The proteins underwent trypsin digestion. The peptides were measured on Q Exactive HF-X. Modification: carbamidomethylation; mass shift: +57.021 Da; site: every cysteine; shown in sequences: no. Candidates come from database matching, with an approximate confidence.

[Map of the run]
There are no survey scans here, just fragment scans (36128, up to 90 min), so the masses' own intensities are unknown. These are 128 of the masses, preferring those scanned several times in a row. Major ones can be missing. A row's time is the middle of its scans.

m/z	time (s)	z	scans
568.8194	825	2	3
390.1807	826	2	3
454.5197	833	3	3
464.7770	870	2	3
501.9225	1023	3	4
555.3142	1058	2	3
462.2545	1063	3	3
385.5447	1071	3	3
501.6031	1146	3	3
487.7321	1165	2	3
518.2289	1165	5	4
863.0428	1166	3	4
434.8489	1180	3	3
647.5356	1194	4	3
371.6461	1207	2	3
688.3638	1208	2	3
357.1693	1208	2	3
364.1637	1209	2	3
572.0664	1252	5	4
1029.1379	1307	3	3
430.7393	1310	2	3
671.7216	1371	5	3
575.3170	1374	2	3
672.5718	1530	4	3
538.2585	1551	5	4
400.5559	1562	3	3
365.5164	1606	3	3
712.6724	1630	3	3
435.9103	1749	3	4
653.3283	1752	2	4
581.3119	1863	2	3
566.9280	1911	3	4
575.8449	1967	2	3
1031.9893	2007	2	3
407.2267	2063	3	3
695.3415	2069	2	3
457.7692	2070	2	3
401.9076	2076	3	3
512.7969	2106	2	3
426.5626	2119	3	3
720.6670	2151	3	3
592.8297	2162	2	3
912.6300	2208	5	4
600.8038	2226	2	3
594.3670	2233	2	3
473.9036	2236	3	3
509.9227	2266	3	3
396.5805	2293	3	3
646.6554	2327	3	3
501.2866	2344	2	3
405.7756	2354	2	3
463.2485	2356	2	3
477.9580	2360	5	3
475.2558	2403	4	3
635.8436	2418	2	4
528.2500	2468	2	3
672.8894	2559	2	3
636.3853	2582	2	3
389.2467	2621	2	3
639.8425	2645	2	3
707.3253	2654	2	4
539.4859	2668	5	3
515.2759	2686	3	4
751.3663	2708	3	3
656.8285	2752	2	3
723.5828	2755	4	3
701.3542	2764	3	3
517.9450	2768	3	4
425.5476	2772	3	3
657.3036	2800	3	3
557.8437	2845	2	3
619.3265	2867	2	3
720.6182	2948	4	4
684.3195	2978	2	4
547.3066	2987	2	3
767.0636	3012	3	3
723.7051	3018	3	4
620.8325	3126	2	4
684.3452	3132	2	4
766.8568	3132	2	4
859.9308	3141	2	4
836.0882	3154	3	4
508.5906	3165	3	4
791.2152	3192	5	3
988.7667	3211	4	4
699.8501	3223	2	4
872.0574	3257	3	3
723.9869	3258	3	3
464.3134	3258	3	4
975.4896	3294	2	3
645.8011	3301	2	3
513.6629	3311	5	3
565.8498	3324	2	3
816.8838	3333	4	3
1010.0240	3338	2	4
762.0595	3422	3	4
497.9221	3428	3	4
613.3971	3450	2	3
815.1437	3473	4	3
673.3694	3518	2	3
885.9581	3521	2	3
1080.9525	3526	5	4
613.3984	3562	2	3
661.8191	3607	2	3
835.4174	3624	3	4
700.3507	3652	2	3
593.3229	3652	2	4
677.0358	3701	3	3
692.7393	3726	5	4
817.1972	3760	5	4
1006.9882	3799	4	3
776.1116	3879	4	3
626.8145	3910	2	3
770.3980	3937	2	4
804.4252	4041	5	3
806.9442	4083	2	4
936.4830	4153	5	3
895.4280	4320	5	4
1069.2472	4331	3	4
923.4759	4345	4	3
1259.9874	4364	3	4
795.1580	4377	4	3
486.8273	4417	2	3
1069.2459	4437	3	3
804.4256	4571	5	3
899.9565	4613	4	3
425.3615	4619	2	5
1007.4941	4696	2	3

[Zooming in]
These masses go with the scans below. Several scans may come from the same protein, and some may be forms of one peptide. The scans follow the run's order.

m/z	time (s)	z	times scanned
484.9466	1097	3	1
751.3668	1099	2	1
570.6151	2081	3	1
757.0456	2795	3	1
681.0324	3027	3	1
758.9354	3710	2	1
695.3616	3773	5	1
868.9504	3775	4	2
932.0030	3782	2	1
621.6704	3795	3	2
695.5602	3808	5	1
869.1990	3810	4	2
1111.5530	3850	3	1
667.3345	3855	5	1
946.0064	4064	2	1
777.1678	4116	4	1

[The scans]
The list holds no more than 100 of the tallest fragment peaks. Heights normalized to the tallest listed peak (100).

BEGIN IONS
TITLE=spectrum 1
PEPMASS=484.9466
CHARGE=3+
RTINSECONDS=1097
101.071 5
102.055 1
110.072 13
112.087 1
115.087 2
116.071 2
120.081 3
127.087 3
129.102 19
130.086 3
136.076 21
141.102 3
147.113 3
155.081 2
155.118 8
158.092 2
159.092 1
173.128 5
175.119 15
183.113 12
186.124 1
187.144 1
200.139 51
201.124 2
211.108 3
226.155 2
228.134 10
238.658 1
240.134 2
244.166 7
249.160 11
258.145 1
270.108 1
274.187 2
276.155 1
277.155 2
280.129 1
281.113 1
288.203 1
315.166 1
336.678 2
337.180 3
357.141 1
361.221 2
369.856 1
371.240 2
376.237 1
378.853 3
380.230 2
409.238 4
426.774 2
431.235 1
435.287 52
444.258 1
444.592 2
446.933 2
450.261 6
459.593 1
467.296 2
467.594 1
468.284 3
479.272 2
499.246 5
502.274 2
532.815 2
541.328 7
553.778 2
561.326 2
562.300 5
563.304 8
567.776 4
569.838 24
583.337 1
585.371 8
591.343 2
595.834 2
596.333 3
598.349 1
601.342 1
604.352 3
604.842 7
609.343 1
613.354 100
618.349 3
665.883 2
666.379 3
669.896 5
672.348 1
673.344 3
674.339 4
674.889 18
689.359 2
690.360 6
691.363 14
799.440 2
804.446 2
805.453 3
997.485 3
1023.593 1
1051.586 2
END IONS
Match: NLSGPDKRPVTLR
Estimated confidence: secure, 99%
Labelled peaks: 175.12 (y1), 288.20 (y2), 585.37 (y5), 371.24 (y6(2+)), 435.29 (y7(2+)), 541.33 (y9(2+)), 569.84 (y10(2+)), 380.23 (y10(3+)), 613.35 (y11(2+)), 409.24 (y11(3+)), 669.90 (y12(2+)), 446.93 (y12(3+)), 228.13 (b2), 315.17 (b3), 158.09 (y1-17), 186.12 (y3-18(2+)), 426.77 (y7-17(2+)), 532.82 (y9-17(2+)), 561.33 (y10-17(2+)), 604.35 (y11-18(2+)), 604.84 (y11-17(2+)), 211.11 (b2-17), 200.14 (a2), 479.27 (prec-17(3+)), 127.09 (int. GP-28), 155.08 (int. GP), 173.13 (int. LS-28), 183.11 (int. LS-18), 201.12 (int. LS), 240.13 (int. LSG-18), 258.15 (int. LSG), 270.11 (int. GPD), 357.14 (int. SGPD), 112.09 (imm(R-17))

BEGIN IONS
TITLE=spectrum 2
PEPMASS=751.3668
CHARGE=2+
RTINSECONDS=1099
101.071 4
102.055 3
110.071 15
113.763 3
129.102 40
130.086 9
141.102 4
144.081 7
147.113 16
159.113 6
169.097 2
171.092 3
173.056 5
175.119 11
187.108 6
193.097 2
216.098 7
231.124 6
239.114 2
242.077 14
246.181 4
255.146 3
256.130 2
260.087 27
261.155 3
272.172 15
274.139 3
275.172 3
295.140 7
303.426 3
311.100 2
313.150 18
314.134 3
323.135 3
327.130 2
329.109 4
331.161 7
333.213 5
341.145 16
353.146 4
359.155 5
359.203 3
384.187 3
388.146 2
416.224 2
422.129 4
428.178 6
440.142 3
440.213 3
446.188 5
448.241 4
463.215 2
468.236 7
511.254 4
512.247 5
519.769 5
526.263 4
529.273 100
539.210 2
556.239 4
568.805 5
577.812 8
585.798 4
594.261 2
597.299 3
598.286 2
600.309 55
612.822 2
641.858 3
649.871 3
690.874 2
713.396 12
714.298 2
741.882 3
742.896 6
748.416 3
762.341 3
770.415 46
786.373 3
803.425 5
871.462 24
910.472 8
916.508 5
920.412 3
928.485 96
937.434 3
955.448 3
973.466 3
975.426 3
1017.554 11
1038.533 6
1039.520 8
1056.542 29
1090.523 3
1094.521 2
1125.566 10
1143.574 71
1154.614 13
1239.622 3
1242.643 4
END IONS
Match: GDSVSQGTGLAP[Oxidation]GSPR
Estimated confidence: probable, 90%
Labelled peaks: 175.12 (y1), 272.17 (y2), 359.20 (y3), 416.22 (y4), 529.27 (y5), 600.31 (y6), 713.40 (y7), 770.42 (y8), 871.46 (y9), 928.49 (y10), 1056.54 (y11), 1143.57 (y12), 1242.64 (y13), 173.06 (b2), 260.09 (b3), 359.16 (b4), 446.19 (b5), 973.47 (b11), 255.15 (y2-17), 512.25 (y5-17), 910.47 (y10-18), 1038.53 (y11-18), 1039.52 (y11-17), 519.77 (y11-18(2+)), 1125.57 (y12-18), 612.82 (y13-18(2+)), 242.08 (b3-18), 341.15 (b4-18), 428.18 (b5-18), 556.24 (b6-18), 714.30 (b8-18), 955.45 (b11-18), 331.16 (a4), 159.11 (int. SV-28), 169.10 (int. SV-18), 187.11 (int. SV), 216.10 (int. SQ), 256.13 (int. SVS-18), 274.14 (int. SVS), 101.07 (imm(Q))

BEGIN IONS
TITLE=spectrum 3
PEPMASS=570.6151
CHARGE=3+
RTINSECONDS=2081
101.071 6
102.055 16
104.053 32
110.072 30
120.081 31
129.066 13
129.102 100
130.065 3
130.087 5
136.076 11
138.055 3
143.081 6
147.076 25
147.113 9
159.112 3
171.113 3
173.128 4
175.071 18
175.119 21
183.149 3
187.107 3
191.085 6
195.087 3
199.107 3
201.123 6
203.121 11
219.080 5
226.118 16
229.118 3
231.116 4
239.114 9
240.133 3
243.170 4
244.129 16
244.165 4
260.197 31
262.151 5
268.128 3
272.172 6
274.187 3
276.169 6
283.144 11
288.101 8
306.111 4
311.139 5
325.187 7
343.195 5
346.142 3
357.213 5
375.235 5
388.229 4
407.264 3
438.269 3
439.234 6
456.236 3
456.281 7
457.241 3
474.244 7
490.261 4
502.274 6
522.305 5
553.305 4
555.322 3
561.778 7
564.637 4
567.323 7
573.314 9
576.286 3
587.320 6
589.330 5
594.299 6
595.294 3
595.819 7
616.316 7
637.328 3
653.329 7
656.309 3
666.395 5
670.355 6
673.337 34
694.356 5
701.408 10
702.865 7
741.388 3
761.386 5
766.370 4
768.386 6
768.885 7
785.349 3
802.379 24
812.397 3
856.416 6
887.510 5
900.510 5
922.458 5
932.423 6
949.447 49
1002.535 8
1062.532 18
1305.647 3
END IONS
Match: SSMVDKIFEGNNNVR
Estimated confidence: secure, 99%
Labelled peaks: 175.12 (y1), 274.19 (y2), 388.23 (y3), 502.27 (y4), 616.32 (y5), 673.34 (y6), 802.38 (y7), 949.45 (y8), 1062.53 (y9), 595.82 (y10(2+)), 1305.65 (y11), 653.33 (y11(2+)), 702.87 (y12(2+)), 768.39 (y13(2+)), 175.07 (b2), 306.11 (b3), 761.39 (b7), 656.31 (y6-17), 785.35 (y7-17), 932.42 (y8-17), 694.36 (y12-17(2+)), 288.10 (b3-18), 147.08 (a2), 343.20 (int. VDK), 346.14 (int. MVD), 357.21 (int. DKI), 456.28 (int. VDKI), 102.06 (imm(E)), 104.05 (imm(M)), 120.08 (imm(F)), 768.89 (y13(2+)+i)
Another precursor seems to contribute: SGDGKLTENEKAMGVEDFISR [z=4] - 262.15 (y2), 375.24 (y3), 522.31 (y4), 637.33 (y5), 766.37 (y6), 922.46 (y8)

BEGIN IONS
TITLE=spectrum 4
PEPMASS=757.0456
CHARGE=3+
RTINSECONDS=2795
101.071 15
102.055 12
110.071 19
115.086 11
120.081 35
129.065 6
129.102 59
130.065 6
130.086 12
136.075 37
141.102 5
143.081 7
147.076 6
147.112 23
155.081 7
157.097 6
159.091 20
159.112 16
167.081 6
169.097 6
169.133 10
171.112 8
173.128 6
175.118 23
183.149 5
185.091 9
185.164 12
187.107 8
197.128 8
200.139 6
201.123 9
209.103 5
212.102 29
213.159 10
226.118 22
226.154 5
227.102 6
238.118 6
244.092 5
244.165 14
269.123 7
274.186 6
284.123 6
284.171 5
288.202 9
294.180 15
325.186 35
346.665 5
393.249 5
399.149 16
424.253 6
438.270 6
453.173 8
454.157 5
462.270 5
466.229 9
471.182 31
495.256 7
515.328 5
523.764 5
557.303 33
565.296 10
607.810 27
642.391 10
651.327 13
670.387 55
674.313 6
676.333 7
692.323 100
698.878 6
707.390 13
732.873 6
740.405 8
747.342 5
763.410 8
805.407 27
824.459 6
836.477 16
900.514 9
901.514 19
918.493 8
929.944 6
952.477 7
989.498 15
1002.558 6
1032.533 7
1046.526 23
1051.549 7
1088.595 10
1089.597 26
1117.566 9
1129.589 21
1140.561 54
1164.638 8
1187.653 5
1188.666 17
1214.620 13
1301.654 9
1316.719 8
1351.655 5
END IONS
Match: GRTLEIPGNSDPNIIPEGDFK
Estimated confidence: probable, 90%
Labelled peaks: 147.11 (y1), 294.18 (y2), 466.23 (y4), 692.32 (y6), 346.67 (y6(2+)), 805.41 (y7), 918.49 (y8), 1032.53 (y9), 1129.59 (y10), 565.30 (y10(2+)), 557.30 (b5), 670.39 (b6), 824.46 (b8), 1140.56 (b11), 1351.66 (b13), 676.33 (b13(2+)), 732.87 (b14(2+)), 129.10 (y1-18), 130.09 (y1-17), 674.31 (y6-18), 642.39 (a6), 269.12 (int. PGN), 284.12 (int. PEG), 325.19 (int. PNI), 399.15 (int. PEGD), 438.27 (int. PNII), 471.18 (int. PGNSD), 102.06 (imm(E)), 120.08 (imm(F))
Another precursor seems to contribute: VLSPAGPEAQFELR [z=2] - 175.12 (y1), 213.16 (b2), 288.20 (y2), 763.41 (y6), 989.50 (y8), 1046.53 (y9), 1117.57 (y10), 1214.62 (y11)

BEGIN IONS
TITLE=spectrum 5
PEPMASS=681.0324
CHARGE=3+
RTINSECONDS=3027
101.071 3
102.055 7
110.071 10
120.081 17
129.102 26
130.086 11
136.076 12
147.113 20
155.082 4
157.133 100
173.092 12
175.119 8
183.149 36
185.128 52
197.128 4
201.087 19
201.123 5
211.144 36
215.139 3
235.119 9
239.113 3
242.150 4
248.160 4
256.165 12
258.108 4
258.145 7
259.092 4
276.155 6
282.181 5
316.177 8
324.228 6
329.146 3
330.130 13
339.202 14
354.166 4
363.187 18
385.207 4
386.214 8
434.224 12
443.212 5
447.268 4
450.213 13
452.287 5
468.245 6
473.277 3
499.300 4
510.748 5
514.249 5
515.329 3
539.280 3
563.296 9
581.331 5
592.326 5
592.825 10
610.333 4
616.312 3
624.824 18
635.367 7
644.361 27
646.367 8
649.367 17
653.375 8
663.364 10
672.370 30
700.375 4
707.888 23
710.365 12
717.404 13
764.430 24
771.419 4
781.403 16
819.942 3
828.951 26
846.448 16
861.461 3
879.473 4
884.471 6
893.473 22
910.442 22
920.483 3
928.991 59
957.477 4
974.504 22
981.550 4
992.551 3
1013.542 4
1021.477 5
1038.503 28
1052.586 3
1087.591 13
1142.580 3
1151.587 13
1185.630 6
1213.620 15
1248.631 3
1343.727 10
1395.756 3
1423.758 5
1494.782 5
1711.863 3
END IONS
Match: AIAEELAPERGFLPLASEK
Estimated confidence: probable, 90%
Labelled peaks: 147.11 (y1), 276.16 (y2), 363.19 (y3), 434.22 (y4), 644.36 (y6), 1343.73 (y12), 672.37 (y12(2+)), 707.89 (y13(2+)), 764.43 (y14(2+)), 828.95 (y15(2+)), 893.47 (y16(2+)), 928.99 (y17(2+)), 185.13 (b2), 256.17 (b3), 385.21 (b4), 514.25 (b5), 1494.78 (b14), 129.10 (y1-18), 130.09 (y1-17), 258.15 (y2-18), 173.09 (y3-18(2+)), 663.36 (y12-18(2+)), 819.94 (y15-18(2+)), 884.47 (y16-18(2+)), 920.48 (y17-17(2+)), 157.13 (a2), 201.09 (int. AE), 259.09 (int. EE), 282.18 (int. LAP), 330.13 (int. AEE), 443.21 (int. IAEE), 700.38 (int. PERGFL), 102.06 (imm(E)), 120.08 (imm(F))
Another precursor seems to contribute: LPIQEAFLGAM[Oxidation]R [z=2] - 175.12 (y1), 211.14 (b2), 324.23 (b3), 450.21 (y4), 452.29 (b4), 563.30 (y5), 581.33 (b5), 710.37 (y6), 781.40 (y7), 910.44 (y8), 1038.50 (y9), 1151.59 (y10), 1248.63 (y11)

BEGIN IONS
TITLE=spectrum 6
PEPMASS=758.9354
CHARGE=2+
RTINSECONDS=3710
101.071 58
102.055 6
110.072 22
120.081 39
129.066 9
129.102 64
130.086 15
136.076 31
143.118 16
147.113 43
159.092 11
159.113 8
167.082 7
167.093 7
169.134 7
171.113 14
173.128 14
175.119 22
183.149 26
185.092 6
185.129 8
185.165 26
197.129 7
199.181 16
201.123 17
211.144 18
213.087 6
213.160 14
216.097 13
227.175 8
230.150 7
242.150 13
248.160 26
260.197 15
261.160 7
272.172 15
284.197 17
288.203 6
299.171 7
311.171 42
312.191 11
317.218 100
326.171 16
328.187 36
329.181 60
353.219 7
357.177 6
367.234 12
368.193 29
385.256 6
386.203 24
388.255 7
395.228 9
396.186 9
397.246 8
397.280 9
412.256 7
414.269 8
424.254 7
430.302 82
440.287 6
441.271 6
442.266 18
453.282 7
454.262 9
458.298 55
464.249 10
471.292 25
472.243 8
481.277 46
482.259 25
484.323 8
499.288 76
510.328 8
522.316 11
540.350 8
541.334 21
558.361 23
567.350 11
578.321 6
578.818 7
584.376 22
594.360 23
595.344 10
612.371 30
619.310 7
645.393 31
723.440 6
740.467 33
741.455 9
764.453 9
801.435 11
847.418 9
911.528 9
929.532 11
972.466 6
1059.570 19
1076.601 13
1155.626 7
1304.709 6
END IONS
Match: IVDLFKDLDPLTK
Estimated confidence: secure, 99%
Labelled peaks: 147.11 (y1), 248.16 (y2), 458.30 (y4), 801.44 (y7), 929.53 (y8), 1076.60 (y9), 595.34 (y10(2+)), 1304.71 (y11), 213.16 (b2), 328.19 (b3), 441.27 (b4), 1059.57 (b9), 578.82 (b10(2+)), 129.10 (y1-18), 130.09 (y1-17), 230.15 (y2-18), 440.29 (y4-18), 911.53 (y8-18), 185.17 (a2), 120.08 (imm(F))

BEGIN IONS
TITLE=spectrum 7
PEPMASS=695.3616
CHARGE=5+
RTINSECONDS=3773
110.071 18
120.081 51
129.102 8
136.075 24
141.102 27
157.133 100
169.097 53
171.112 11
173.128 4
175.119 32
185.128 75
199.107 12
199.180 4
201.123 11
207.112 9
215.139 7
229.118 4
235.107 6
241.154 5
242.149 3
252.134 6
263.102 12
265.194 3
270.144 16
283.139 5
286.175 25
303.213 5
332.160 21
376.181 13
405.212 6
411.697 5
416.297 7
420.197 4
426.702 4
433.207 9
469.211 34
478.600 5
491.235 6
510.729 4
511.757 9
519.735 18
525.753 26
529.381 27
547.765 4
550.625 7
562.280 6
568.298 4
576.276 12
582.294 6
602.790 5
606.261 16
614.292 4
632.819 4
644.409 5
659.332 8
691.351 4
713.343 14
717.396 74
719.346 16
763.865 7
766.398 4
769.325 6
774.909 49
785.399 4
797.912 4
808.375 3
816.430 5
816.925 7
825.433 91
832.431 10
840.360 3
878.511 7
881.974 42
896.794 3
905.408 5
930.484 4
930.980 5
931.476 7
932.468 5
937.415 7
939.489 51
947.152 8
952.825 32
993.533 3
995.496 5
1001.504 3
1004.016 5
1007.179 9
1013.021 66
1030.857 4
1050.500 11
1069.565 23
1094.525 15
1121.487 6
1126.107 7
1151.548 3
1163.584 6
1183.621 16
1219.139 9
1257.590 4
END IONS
Match: AITPAYPANHADIIFDITDGNLRDSFDIIKR
Estimated confidence: secure, 99%
Labelled peaks: 175.12 (y1), 303.21 (y2), 416.30 (y3), 529.38 (y4), 265.19 (y4(2+)), 644.41 (y5), 878.51 (y7), 993.53 (y8), 717.40 (y12(2+)), 478.60 (y12(3+)), 774.91 (y13(2+)), 825.43 (y14(2+)), 550.63 (y14(3+)), 881.97 (y15(2+)), 939.49 (y16(2+)), 1013.02 (y17(2+)), 1069.57 (y18(2+)), 1126.11 (y19(2+)), 1183.62 (y20(2+)), 1219.14 (y21(2+)), 896.79 (y23(3+)), 952.83 (y25(3+)), 1007.18 (y26(3+)), 1030.86 (y27(3+)), 185.13 (b2), 286.18 (b3), 766.40 (y13-17(2+)), 816.43 (y14-18(2+)), 816.93 (y14-17(2+)), 930.48 (y16-18(2+)), 930.98 (y16-17(2+)), 1004.02 (y17-18(2+)), 602.79 (b12-18(2+)), 659.33 (b13-18(2+)), 157.13 (a2), 141.10 (int. PA-28), 169.10 (int. PA), 171.11 (int. TP-28), 199.11 (int. TP), 201.12 (int. DI-28), 207.11 (int. AY-28), 215.14 (int. IT), 229.12 (int. DI), 235.11 (int. AY), 252.13 (int. TPA-18), 263.10 (int. FD), 270.14 (int. TPA), 283.14 (int. PAN), 332.16 (int. PAY), 420.20 (int. PANH), 433.21 (int. TPAY), 491.24 (int. PANHA), 606.26 (int. PANHAD), 614.29 (int. PAYPAN), 110.07 (imm(H)), 120.08 (imm(F)), 136.08 (imm(Y)), 931.48 (y16-17(2+)+i)

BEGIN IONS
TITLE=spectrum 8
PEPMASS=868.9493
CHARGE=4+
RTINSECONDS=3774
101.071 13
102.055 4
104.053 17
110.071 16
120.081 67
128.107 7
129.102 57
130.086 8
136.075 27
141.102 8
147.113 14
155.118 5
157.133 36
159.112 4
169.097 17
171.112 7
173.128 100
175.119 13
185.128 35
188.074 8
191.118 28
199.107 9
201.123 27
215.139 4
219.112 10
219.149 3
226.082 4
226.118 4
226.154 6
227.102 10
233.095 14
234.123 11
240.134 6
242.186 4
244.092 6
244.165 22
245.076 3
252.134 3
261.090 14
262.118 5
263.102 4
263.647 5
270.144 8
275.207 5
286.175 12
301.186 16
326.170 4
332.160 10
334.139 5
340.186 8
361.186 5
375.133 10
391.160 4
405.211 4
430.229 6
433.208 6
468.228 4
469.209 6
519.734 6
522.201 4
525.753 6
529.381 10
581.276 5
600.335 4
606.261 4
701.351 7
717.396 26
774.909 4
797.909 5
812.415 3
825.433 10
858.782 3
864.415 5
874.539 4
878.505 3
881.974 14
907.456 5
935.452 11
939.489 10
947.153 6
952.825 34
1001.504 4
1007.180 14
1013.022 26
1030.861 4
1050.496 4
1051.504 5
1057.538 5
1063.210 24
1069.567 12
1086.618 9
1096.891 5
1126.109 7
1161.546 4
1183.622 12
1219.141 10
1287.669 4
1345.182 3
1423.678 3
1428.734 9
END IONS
Same neutral mass as scan 7, in a different charge state and at about the same time. Recurring here: that scan's y17(2+), y18(2+), y19(2+), y20(2+), y21(2+), y25(3+), y26(3+) and y27(3+).
Match: AITPAYPANHADIIFDITDGNLRDSFDIIKR
Estimated confidence: secure, 99%
Labelled peaks: 175.12 (y1), 529.38 (y4), 878.51 (y7), 717.40 (y12(2+)), 774.91 (y13(2+)), 825.43 (y14(2+)), 881.97 (y15(2+)), 939.49 (y16(2+)), 1013.02 (y17(2+)), 1069.57 (y18(2+)), 1126.11 (y19(2+)), 1183.62 (y20(2+)), 1219.14 (y21(2+)), 1287.67 (y22(2+)), 858.78 (y22(3+)), 1428.73 (y25(2+)), 952.83 (y25(3+)), 1007.18 (y26(3+)), 1030.86 (y27(3+)), 1063.21 (y28(3+)), 1096.89 (y29(3+)), 185.13 (b2), 286.18 (b3), 1057.54 (b29(3+)), 157.13 (a2), 252.13 (int. TPA-18), 270.14 (int. TPA), 332.16 (int. PAY), 433.21 (int. TPAY), 606.26 (int. PANHAD), 110.07 (imm(H)), 120.08 (imm(F)), 136.08 (imm(Y))

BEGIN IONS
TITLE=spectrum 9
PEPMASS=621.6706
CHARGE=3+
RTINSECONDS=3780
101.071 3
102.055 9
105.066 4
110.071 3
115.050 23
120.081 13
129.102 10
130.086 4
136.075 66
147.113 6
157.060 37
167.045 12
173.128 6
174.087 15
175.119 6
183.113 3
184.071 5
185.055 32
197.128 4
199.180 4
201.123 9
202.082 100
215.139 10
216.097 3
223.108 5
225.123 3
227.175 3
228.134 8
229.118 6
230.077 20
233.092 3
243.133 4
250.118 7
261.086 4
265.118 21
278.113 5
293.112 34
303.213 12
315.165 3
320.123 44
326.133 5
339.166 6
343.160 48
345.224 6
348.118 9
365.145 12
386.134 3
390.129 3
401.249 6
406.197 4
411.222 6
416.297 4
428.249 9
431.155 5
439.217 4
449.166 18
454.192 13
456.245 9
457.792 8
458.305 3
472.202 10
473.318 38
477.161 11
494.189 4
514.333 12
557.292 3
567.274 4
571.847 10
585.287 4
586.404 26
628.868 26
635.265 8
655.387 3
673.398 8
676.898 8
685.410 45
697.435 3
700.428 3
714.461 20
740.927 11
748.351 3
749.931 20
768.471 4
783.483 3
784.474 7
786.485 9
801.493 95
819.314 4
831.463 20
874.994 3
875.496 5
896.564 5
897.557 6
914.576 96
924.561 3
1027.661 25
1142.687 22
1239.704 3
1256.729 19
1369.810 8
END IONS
Match: SNYELNDILSQLGIRK
Estimated confidence: secure, 99%
Labelled peaks: 147.11 (y1), 303.21 (y2), 416.30 (y3), 473.32 (y4), 586.40 (y5), 714.46 (y6), 801.49 (y7), 401.25 (y7(2+)), 914.58 (y8), 457.79 (y8(2+)), 1027.66 (y9), 514.33 (y9(2+)), 1142.69 (y10), 571.85 (y10(2+)), 1256.73 (y11), 628.87 (y11(2+)), 1369.81 (y12), 685.41 (y12(2+)), 749.93 (y13(2+)), 831.46 (y14(2+)), 202.08 (b2), 365.15 (b3), 494.19 (b4), 129.10 (y1-18), 130.09 (y1-17), 697.44 (y6-17), 783.48 (y7-18), 896.56 (y8-18), 897.56 (y8-17), 1239.70 (y11-17), 676.90 (y12-17(2+)), 740.93 (y13-18(2+)), 184.07 (b2-18), 185.06 (b2-17), 348.12 (b3-17), 477.16 (b4-17), 819.31 (b7-17), 174.09 (a2), 173.13 (int. LS-28), 183.11 (int. LS-18), 199.18 (int. IL-28), 201.12 (int. LS), 215.14 (int. EL-28), 216.10 (int. SQ), 225.12 (int. EL-18), 227.18 (int. IL), 228.13 (int. LN), 229.12 (int. DI), 230.08 (int. ND), 243.13 (int. EL), 250.12 (int. NY-28), 265.12 (int. YE-28), 278.11 (int. NY), 293.11 (int. YE), 343.16 (int. LND), 406.20 (int. YEL), 456.25 (int. LNDI), 472.20 (int. ELND), 101.07 (imm(Q)), 102.06 (imm(E)), 136.08 (imm(Y))

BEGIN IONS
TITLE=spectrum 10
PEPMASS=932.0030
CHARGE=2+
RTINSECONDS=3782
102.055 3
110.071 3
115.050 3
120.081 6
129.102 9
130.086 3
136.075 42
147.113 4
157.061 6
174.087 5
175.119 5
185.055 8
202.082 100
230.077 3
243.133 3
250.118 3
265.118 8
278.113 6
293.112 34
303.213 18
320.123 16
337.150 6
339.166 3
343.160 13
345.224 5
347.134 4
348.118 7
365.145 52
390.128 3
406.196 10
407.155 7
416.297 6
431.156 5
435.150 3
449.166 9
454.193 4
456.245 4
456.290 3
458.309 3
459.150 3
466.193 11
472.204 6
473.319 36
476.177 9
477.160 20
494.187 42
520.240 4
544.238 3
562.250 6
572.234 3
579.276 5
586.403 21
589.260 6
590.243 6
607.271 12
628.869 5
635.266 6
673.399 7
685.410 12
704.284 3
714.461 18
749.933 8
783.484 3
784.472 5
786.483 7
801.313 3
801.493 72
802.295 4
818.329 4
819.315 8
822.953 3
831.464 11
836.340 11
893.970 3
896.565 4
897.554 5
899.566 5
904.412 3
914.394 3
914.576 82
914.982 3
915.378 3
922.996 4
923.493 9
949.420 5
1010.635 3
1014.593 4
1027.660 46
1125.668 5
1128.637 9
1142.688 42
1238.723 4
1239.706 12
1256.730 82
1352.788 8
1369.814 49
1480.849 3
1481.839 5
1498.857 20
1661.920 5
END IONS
The same neutral mass as scan 9, at another charge and at about the same time. Shared peaks include scan 9's y9, y10, y11, y11(2+), y12, y12(2+), y13(2+) and y14(2+).
Match: SNYELNDILSQLGIRK
Estimated confidence: secure, 99%
Labelled peaks: 147.11 (y1), 303.21 (y2), 416.30 (y3), 473.32 (y4), 586.40 (y5), 714.46 (y6), 801.49 (y7), 914.58 (y8), 1027.66 (y9), 1142.69 (y10), 1256.73 (y11), 628.87 (y11(2+)), 1369.81 (y12), 685.41 (y12(2+)), 1498.86 (y13), 749.93 (y13(2+)), 1661.92 (y14), 831.46 (y14(2+)), 202.08 (b2), 365.15 (b3), 494.19 (b4), 607.27 (b5), 836.34 (b7), 949.42 (b8), 129.10 (y1-18), 130.09 (y1-17), 456.29 (y4-17), 783.48 (y7-18), 784.47 (y7-17), 896.57 (y8-18), 897.55 (y8-17), 1010.64 (y9-17), 1125.67 (y10-17), 1238.72 (y11-18), 1239.71 (y11-17), 1352.79 (y12-17), 1480.85 (y13-18), 1481.84 (y13-17), 822.95 (y14-17(2+)), 185.06 (b2-17), 347.13 (b3-18), 348.12 (b3-17), 476.18 (b4-18), 477.16 (b4-17), 589.26 (b5-18), 590.24 (b5-17), 704.28 (b6-17), 818.33 (b7-18), 819.32 (b7-17), 174.09 (a2), 337.15 (a3), 466.19 (a4), 579.28 (a5), 923.00 (prec-18(2+)), 923.49 (prec-17(2+)), 230.08 (int. ND), 243.13 (int. EL), 250.12 (int. NY-28), 265.12 (int. YE-28), 278.11 (int. NY), 293.11 (int. YE), 343.16 (int. LND), 406.20 (int. YEL), 407.16 (int. NYE), 456.25 (int. LNDI), 472.20 (int. ELND), 520.24 (int. NYEL), 102.06 (imm(E)), 136.08 (imm(Y))

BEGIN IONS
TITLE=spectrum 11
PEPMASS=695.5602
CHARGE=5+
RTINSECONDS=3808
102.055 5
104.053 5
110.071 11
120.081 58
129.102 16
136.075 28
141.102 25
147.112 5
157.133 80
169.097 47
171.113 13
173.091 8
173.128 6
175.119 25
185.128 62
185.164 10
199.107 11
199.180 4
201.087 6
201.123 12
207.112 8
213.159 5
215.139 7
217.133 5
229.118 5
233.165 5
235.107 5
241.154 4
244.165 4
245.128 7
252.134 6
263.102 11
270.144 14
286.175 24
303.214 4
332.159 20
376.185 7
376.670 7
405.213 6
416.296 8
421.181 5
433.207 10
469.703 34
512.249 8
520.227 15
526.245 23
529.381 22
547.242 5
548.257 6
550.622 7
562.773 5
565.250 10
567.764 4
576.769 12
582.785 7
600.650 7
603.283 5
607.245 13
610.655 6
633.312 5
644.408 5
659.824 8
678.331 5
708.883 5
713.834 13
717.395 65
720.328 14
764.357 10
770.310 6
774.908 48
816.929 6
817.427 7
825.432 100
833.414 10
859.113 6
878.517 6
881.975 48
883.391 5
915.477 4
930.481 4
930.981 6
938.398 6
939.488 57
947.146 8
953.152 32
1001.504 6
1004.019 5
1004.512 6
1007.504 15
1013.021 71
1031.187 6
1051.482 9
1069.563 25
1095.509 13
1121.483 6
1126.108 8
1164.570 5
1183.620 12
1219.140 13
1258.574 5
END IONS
Compared with scan 7, this peptide measures about 0.99 Da heavier. The peaks in common include that scan's y14(3+), y15(2+), y16(2+), y17(2+), y18(2+), y19(2+), y20(2+) and y21(2+). Shifted by that mass, divided by the ion's charge: scan 7's y25(3+) to 953.15, y26(3+) to 1007.50, y27(3+) to 1031.19.
Match: AITPAYPAN[Deamidated]HADIIFDITDGNLRDSFDIIKR
Estimated confidence: favoured, 65%
Alternative assignments: AITPAYPANHADIIFDITDGNLRDSFDIIKR as its M+1 isotope, outside chance, 25%
Deamidation and a 13C precursor both add about 1 Da.
Labelled peaks for the leading candidate: 175.12 (y1), 303.21 (y2), 416.30 (y3), 529.38 (y4), 644.41 (y5), 717.40 (y12(2+)), 774.91 (y13(2+)), 825.43 (y14(2+)), 550.62 (y14(3+)), 881.98 (y15(2+)), 939.49 (y16(2+)), 1013.02 (y17(2+)), 1069.56 (y18(2+)), 1126.11 (y19(2+)), 1183.62 (y20(2+)), 1219.14 (y21(2+)), 953.15 (y25(3+)), 1007.50 (y26(3+)), 1031.19 (y27(3+)), 185.13 (b2), 286.18 (b3), 708.88 (y12-17(2+)), 930.48 (y16-18(2+)), 930.98 (y16-17(2+)), 1004.02 (y17-18(2+)), 1004.51 (y17-17(2+)), 603.28 (b12-18(2+)), 659.82 (b13-18(2+)), 157.13 (a2), 141.10 (int. PA-28), 169.10 (int. PA), 171.11 (int. TP-28), 199.11 (int. TP), 201.12 (int. DI-28), 207.11 (int. AY-28), 215.14 (int. IT), 229.12 (int. DI), 235.11 (int. AY), 252.13 (int. TPA-18), 263.10 (int. FD), 270.14 (int. TPA), 332.16 (int. PAY), 376.19 (int. IFD), 421.18 (int. PAN[Deamidated]H), 433.21 (int. TPAY), 607.25 (int. PAN[Deamidated]HAD), 110.07 (imm(H)), 120.08 (imm(F)), 136.08 (imm(Y))

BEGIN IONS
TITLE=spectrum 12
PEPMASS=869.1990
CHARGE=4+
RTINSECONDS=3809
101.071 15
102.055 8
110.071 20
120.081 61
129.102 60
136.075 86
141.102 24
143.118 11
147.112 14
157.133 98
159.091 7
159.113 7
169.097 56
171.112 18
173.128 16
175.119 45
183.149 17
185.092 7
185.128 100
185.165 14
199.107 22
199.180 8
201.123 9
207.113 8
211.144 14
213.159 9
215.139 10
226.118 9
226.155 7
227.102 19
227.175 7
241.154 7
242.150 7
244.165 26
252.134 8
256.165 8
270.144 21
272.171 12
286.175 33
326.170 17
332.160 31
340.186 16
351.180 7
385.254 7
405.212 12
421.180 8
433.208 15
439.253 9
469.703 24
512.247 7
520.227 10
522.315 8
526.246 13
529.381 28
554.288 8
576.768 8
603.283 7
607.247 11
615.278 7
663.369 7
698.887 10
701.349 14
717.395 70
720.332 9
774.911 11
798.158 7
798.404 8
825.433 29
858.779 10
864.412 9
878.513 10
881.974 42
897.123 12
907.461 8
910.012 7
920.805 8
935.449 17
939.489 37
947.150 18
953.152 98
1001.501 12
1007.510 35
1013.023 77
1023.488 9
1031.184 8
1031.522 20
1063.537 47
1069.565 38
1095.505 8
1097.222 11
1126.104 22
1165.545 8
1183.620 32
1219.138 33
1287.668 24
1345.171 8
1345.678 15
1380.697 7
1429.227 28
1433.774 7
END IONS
Against scan 7, the neutral mass is about 1.00 Da heavier. Recurring here: scan 7's y14(2+), y15(2+), y16(2+), y17(2+), y18(2+), y19(2+), y20(2+) and y21(2+). Shifted by that mass, divided by the ion's charge: that scan's y23(3+) to 897.12, y25(3+) to 953.15, y26(3+) to 1007.51, y27(3+) to 1031.18.
Match: AITPAYPAN[Deamidated]HADIIFDITDGNLRDSFDIIKR
Estimated confidence: probable, 90%
Labelled peaks: 175.12 (y1), 529.38 (y4), 878.51 (y7), 1433.77 (y12), 717.40 (y12(2+)), 774.91 (y13(2+)), 825.43 (y14(2+)), 881.97 (y15(2+)), 939.49 (y16(2+)), 1013.02 (y17(2+)), 1069.57 (y18(2+)), 1126.10 (y19(2+)), 1183.62 (y20(2+)), 1219.14 (y21(2+)), 1287.67 (y22(2+)), 858.78 (y22(3+)), 1345.17 (y23(2+)), 897.12 (y23(3+)), 1380.70 (y24(2+)), 920.81 (y24(3+)), 1429.23 (y25(2+)), 953.15 (y25(3+)), 1007.51 (y26(3+)), 1031.18 (y27(3+)), 1063.54 (y28(3+)), 1097.22 (y29(3+)), 185.13 (b2), 286.18 (b3), 603.28 (b12-18(2+)), 157.13 (a2), 141.10 (int. PA-28), 169.10 (int. PA), 171.11 (int. TP-28), 199.11 (int. TP), 199.18 (int. II-28), 215.14 (int. IT), 227.18 (int. II), 252.13 (int. TPA-18), 270.14 (int. TPA), 332.16 (int. PAY), 421.18 (int. PAN[Deamidated]H), 433.21 (int. TPAY), 607.25 (int. PAN[Deamidated]HAD), 615.28 (int. PAYPAN[Deamidated]), 110.07 (imm(H)), 120.08 (imm(F)), 136.08 (imm(Y)), 1031.52 (y27(3+)+i), 1345.68 (y23(2+)+i)

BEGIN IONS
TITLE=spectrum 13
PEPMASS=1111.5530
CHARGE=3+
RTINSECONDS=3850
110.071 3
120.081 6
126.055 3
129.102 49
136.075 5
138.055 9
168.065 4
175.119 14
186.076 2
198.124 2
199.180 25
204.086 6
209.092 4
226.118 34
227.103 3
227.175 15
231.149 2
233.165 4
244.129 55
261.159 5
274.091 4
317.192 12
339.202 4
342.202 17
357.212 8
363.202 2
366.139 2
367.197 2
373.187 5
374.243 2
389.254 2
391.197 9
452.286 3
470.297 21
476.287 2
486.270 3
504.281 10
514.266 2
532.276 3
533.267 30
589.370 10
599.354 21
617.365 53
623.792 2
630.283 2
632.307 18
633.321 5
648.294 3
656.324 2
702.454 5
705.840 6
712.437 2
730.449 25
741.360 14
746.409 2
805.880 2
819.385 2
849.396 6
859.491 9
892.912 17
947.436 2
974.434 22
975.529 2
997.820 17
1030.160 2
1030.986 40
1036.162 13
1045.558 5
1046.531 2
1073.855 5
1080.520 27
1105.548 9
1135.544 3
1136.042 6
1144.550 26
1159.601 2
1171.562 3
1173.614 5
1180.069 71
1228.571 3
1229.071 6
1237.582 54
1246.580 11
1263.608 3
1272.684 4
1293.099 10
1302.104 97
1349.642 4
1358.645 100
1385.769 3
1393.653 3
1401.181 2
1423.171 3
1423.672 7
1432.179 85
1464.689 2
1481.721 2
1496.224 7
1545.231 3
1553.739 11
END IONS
Match: LLDKFIEDAQVLYSSEAFPTNFRDSEAAR
Estimated confidence: secure, 99%
Labelled peaks: 175.12 (y1), 317.19 (y3), 533.27 (y5), 648.29 (y6), 1263.61 (y11), 632.31 (y11(2+)), 705.84 (y12(2+)), 1481.72 (y13), 741.36 (y13(2+)), 805.88 (y14(2+)), 849.40 (y15(2+)), 892.91 (y16(2+)), 1030.99 (y18(2+)), 1080.52 (y19(2+)), 1144.55 (y20(2+)), 1180.07 (y21(2+)), 1237.58 (y22(2+)), 1302.10 (y23(2+)), 1358.65 (y24(2+)), 1432.18 (y25(2+)), 1496.22 (y26(2+)), 997.82 (y26(3+)), 1553.74 (y27(2+)), 1036.16 (y27(3+)), 1073.86 (y28(3+)), 227.18 (b2), 342.20 (b3), 470.30 (b4), 617.37 (b5), 730.45 (b6), 859.49 (b7), 1045.56 (b9), 1173.61 (b10), 1272.68 (b11), 1385.77 (b12), 630.28 (y6-18), 1246.58 (y11-17), 623.79 (y11-17(2+)), 1393.65 (y12-17), 1464.69 (y13-17), 1135.54 (y20-18(2+)), 1136.04 (y20-17(2+)), 1171.56 (y21-17(2+)), 1228.57 (y22-18(2+)), 1229.07 (y22-17(2+)), 1293.10 (y23-18(2+)), 1349.64 (y24-18(2+)), 1423.17 (y25-18(2+)), 1423.67 (y25-17(2+)), 1545.23 (y27-17(2+)), 452.29 (b4-18), 599.35 (b5-18), 712.44 (b6-18), 357.21 (b6-17(2+)), 199.18 (a2), 589.37 (a5), 702.45 (a6), 1105.55 (prec-18(3+)), 233.17 (int. FI-28), 244.13 (int. DK), 261.16 (int. FI), 389.25 (int. KFI), 391.20 (int. DKF), 504.28 (int. LDKF), 120.08 (imm(F)), 136.08 (imm(Y))

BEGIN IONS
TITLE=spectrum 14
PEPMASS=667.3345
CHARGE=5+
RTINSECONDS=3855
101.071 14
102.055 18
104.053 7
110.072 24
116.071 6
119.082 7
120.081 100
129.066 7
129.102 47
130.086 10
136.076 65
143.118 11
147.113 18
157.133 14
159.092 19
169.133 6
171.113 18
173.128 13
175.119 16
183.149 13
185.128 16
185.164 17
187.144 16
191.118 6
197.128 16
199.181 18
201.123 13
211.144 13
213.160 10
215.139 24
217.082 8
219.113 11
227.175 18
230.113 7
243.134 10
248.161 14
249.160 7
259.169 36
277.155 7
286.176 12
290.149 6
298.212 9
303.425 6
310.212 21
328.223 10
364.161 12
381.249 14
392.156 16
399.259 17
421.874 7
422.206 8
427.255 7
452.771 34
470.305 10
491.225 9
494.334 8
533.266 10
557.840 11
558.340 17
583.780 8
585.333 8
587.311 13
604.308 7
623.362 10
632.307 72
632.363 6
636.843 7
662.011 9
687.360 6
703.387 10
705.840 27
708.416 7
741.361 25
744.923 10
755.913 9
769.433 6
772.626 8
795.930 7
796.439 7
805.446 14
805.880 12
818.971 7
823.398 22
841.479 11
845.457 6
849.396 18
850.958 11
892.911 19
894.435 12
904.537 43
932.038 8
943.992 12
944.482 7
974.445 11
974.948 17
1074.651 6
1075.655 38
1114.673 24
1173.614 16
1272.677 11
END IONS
Same neutral mass as scan 13, at another charge and at about the same time. Recurring here: scan 13's y1, y5, y11(2+), y12(2+), y13(2+), y14(2+), y15(2+) and y16(2+).
Match: LLDKFIEDAQVLYSSEAFPTNFRDSEAAR
Estimated confidence: secure, 99%
Labelled peaks: 175.12 (y1), 533.27 (y5), 583.78 (y10(2+)), 632.31 (y11(2+)), 421.87 (y11(3+)), 705.84 (y12(2+)), 741.36 (y13(2+)), 805.88 (y14(2+)), 849.40 (y15(2+)), 892.91 (y16(2+)), 974.45 (y17(2+)), 227.18 (b2), 1173.61 (b10), 587.31 (b10(2+)), 1272.68 (b11), 636.84 (b11(2+)), 841.48 (b7-18), 199.18 (a2), 101.07 (imm(Q)), 102.06 (imm(E)), 120.08 (imm(F)), 136.08 (imm(Y)), 422.21 (y11(3+)+i), 974.95 (y17(2+)+i)

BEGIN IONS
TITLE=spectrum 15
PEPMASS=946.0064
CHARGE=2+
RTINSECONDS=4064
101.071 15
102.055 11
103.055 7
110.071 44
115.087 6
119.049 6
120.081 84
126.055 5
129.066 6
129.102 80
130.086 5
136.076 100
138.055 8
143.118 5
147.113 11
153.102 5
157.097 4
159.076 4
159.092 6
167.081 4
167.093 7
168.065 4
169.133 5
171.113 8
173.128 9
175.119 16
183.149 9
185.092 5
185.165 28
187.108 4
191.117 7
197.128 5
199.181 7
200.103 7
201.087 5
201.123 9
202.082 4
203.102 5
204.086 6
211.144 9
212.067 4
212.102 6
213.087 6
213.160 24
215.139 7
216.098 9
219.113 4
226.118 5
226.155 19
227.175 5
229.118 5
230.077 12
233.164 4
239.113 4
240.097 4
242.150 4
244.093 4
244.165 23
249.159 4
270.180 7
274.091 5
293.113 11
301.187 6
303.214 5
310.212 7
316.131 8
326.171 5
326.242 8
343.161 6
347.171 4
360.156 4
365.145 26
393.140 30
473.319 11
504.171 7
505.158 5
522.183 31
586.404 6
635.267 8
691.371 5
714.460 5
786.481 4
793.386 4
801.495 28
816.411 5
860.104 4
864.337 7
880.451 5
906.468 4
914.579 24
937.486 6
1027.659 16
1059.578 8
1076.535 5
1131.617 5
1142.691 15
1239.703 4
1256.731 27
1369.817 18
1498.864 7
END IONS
Against scan 10, the neutral mass is about 28.01 Da heavier. Shared peaks include scan 10's y6, y7, y8, y9, y10, y11, y12 and y13. Moved by the same mass: that scan's b4 to 522.18, b5 to 635.27, b7 to 864.34.
Match: [Formyl]-SNYELNDILSQLGIRK
Estimated confidence: favoured, 65%
Alternative assignments: S[Formyl]NYELNDILSQLGIRK, outside chance, 20%
Localization is not certain.
Labelled peaks for the leading candidate: 147.11 (y1), 303.21 (y2), 473.32 (y4), 586.40 (y5), 714.46 (y6), 801.50 (y7), 914.58 (y8), 1027.66 (y9), 1142.69 (y10), 1256.73 (y11), 1369.82 (y12), 1498.86 (y13), 230.08 (b2), 393.14 (b3), 522.18 (b4), 635.27 (b5), 864.34 (b7), 129.10 (y1-18), 130.09 (y1-17), 1239.70 (y11-17), 212.07 (b2-18), 504.17 (b4-18), 505.16 (b4-17), 202.08 (a2), 365.15 (a3), 937.49 (prec-17(2+)), 343.16 (int. LND), 101.07 (imm(Q)), 102.06 (imm(E)), 136.08 (imm(Y))

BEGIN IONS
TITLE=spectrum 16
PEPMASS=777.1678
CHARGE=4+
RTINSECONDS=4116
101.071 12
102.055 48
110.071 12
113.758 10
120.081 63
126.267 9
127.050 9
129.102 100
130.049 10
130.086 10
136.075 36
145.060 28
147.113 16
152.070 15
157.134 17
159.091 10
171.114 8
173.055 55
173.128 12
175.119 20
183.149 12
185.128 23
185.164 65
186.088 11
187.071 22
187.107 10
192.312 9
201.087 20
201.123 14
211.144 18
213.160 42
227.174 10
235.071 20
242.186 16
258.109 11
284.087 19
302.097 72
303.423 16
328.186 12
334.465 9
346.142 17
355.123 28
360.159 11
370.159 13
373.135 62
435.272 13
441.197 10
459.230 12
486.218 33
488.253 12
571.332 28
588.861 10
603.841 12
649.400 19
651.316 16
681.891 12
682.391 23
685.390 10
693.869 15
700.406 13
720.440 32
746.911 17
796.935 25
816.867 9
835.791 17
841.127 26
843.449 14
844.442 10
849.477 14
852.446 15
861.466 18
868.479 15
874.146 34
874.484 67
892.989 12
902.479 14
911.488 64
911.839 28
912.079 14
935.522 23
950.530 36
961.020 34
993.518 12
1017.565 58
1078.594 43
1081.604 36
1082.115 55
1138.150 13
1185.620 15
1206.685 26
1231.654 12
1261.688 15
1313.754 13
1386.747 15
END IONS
Match: DGEALVDMLKLVTQTEGVKQTEATLLFR
Estimated confidence: secure, 99%
Labelled peaks: 175.12 (y1), 435.27 (y3), 649.40 (y5), 720.44 (y6), 849.48 (y7), 950.53 (y8), 1078.59 (y9), 1206.69 (y10), 603.84 (y10(2+)), 681.89 (y12(2+)), 796.94 (y14(2+)), 911.49 (y16(2+)), 961.02 (y17(2+)), 1017.57 (y18(2+)), 1081.60 (y19(2+)), 1138.15 (y20(2+)), 841.13 (y22(3+)), 874.15 (y23(3+)), 911.84 (y24(3+)), 935.52 (y25(3+)), 173.06 (b2), 302.10 (b3), 373.14 (b4), 486.22 (b5), 1185.62 (b11), 852.45 (y15-17(2+)), 902.48 (y16-18(2+)), 284.09 (b3-18), 355.12 (b4-18), 145.06 (a2), 157.13 (int. AL-28), 173.13 (int. VT-28), 185.13 (int. AL), 185.16 (int. LV-28), 187.07 (int. GE), 201.09 (int. EA), 201.12 (int. VT), 213.16 (int. LV), 227.17 (int. LL), 242.19 (int. LK), 258.11 (int. GEA), 328.19 (int. LVD), 346.14 (int. VDM), 360.16 (int. DML), 459.23 (int. LVDM), 488.25 (int. DMLK), 101.07 (imm(Q)), 102.06 (imm(E)), 120.08 (imm(F)), 874.48 (y23(3+)+i), 1082.12 (y19(2+)+i)

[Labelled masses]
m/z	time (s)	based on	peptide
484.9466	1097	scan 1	NLSGPDKRPVTLR
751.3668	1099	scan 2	GDSVSQGTGLAP[Oxidation]GSPR
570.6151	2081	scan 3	SSMVDKIFEGNNNVR
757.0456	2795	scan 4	GRTLEIPGNSDPNIIPEGDFK
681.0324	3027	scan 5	AIAEELAPERGFLPLASEK
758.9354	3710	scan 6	IVDLFKDLDPLTK
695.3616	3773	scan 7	AITPAYPANHADIIFDITDGNLRDSFDIIKR
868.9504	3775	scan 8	AITPAYPANHADIIFDITDGNLRDSFDIIKR
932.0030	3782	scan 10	SNYELNDILSQLGIRK
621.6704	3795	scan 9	SNYELNDILSQLGIRK
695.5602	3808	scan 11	AITPAYPAN[Deamidated]HADIIFDITDGNLRDSFDIIKR (uncertain)
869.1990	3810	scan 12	AITPAYPAN[Deamidated]HADIIFDITDGNLRDSFDIIKR
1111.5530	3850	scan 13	LLDKFIEDAQVLYSSEAFPTNFRDSEAAR
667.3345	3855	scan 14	LLDKFIEDAQVLYSSEAFPTNFRDSEAAR
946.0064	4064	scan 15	[Formyl]-SNYELNDILSQLGIRK (site uncertain)
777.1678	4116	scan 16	DGEALVDMLKLVTQTEGVKQTEATLLFR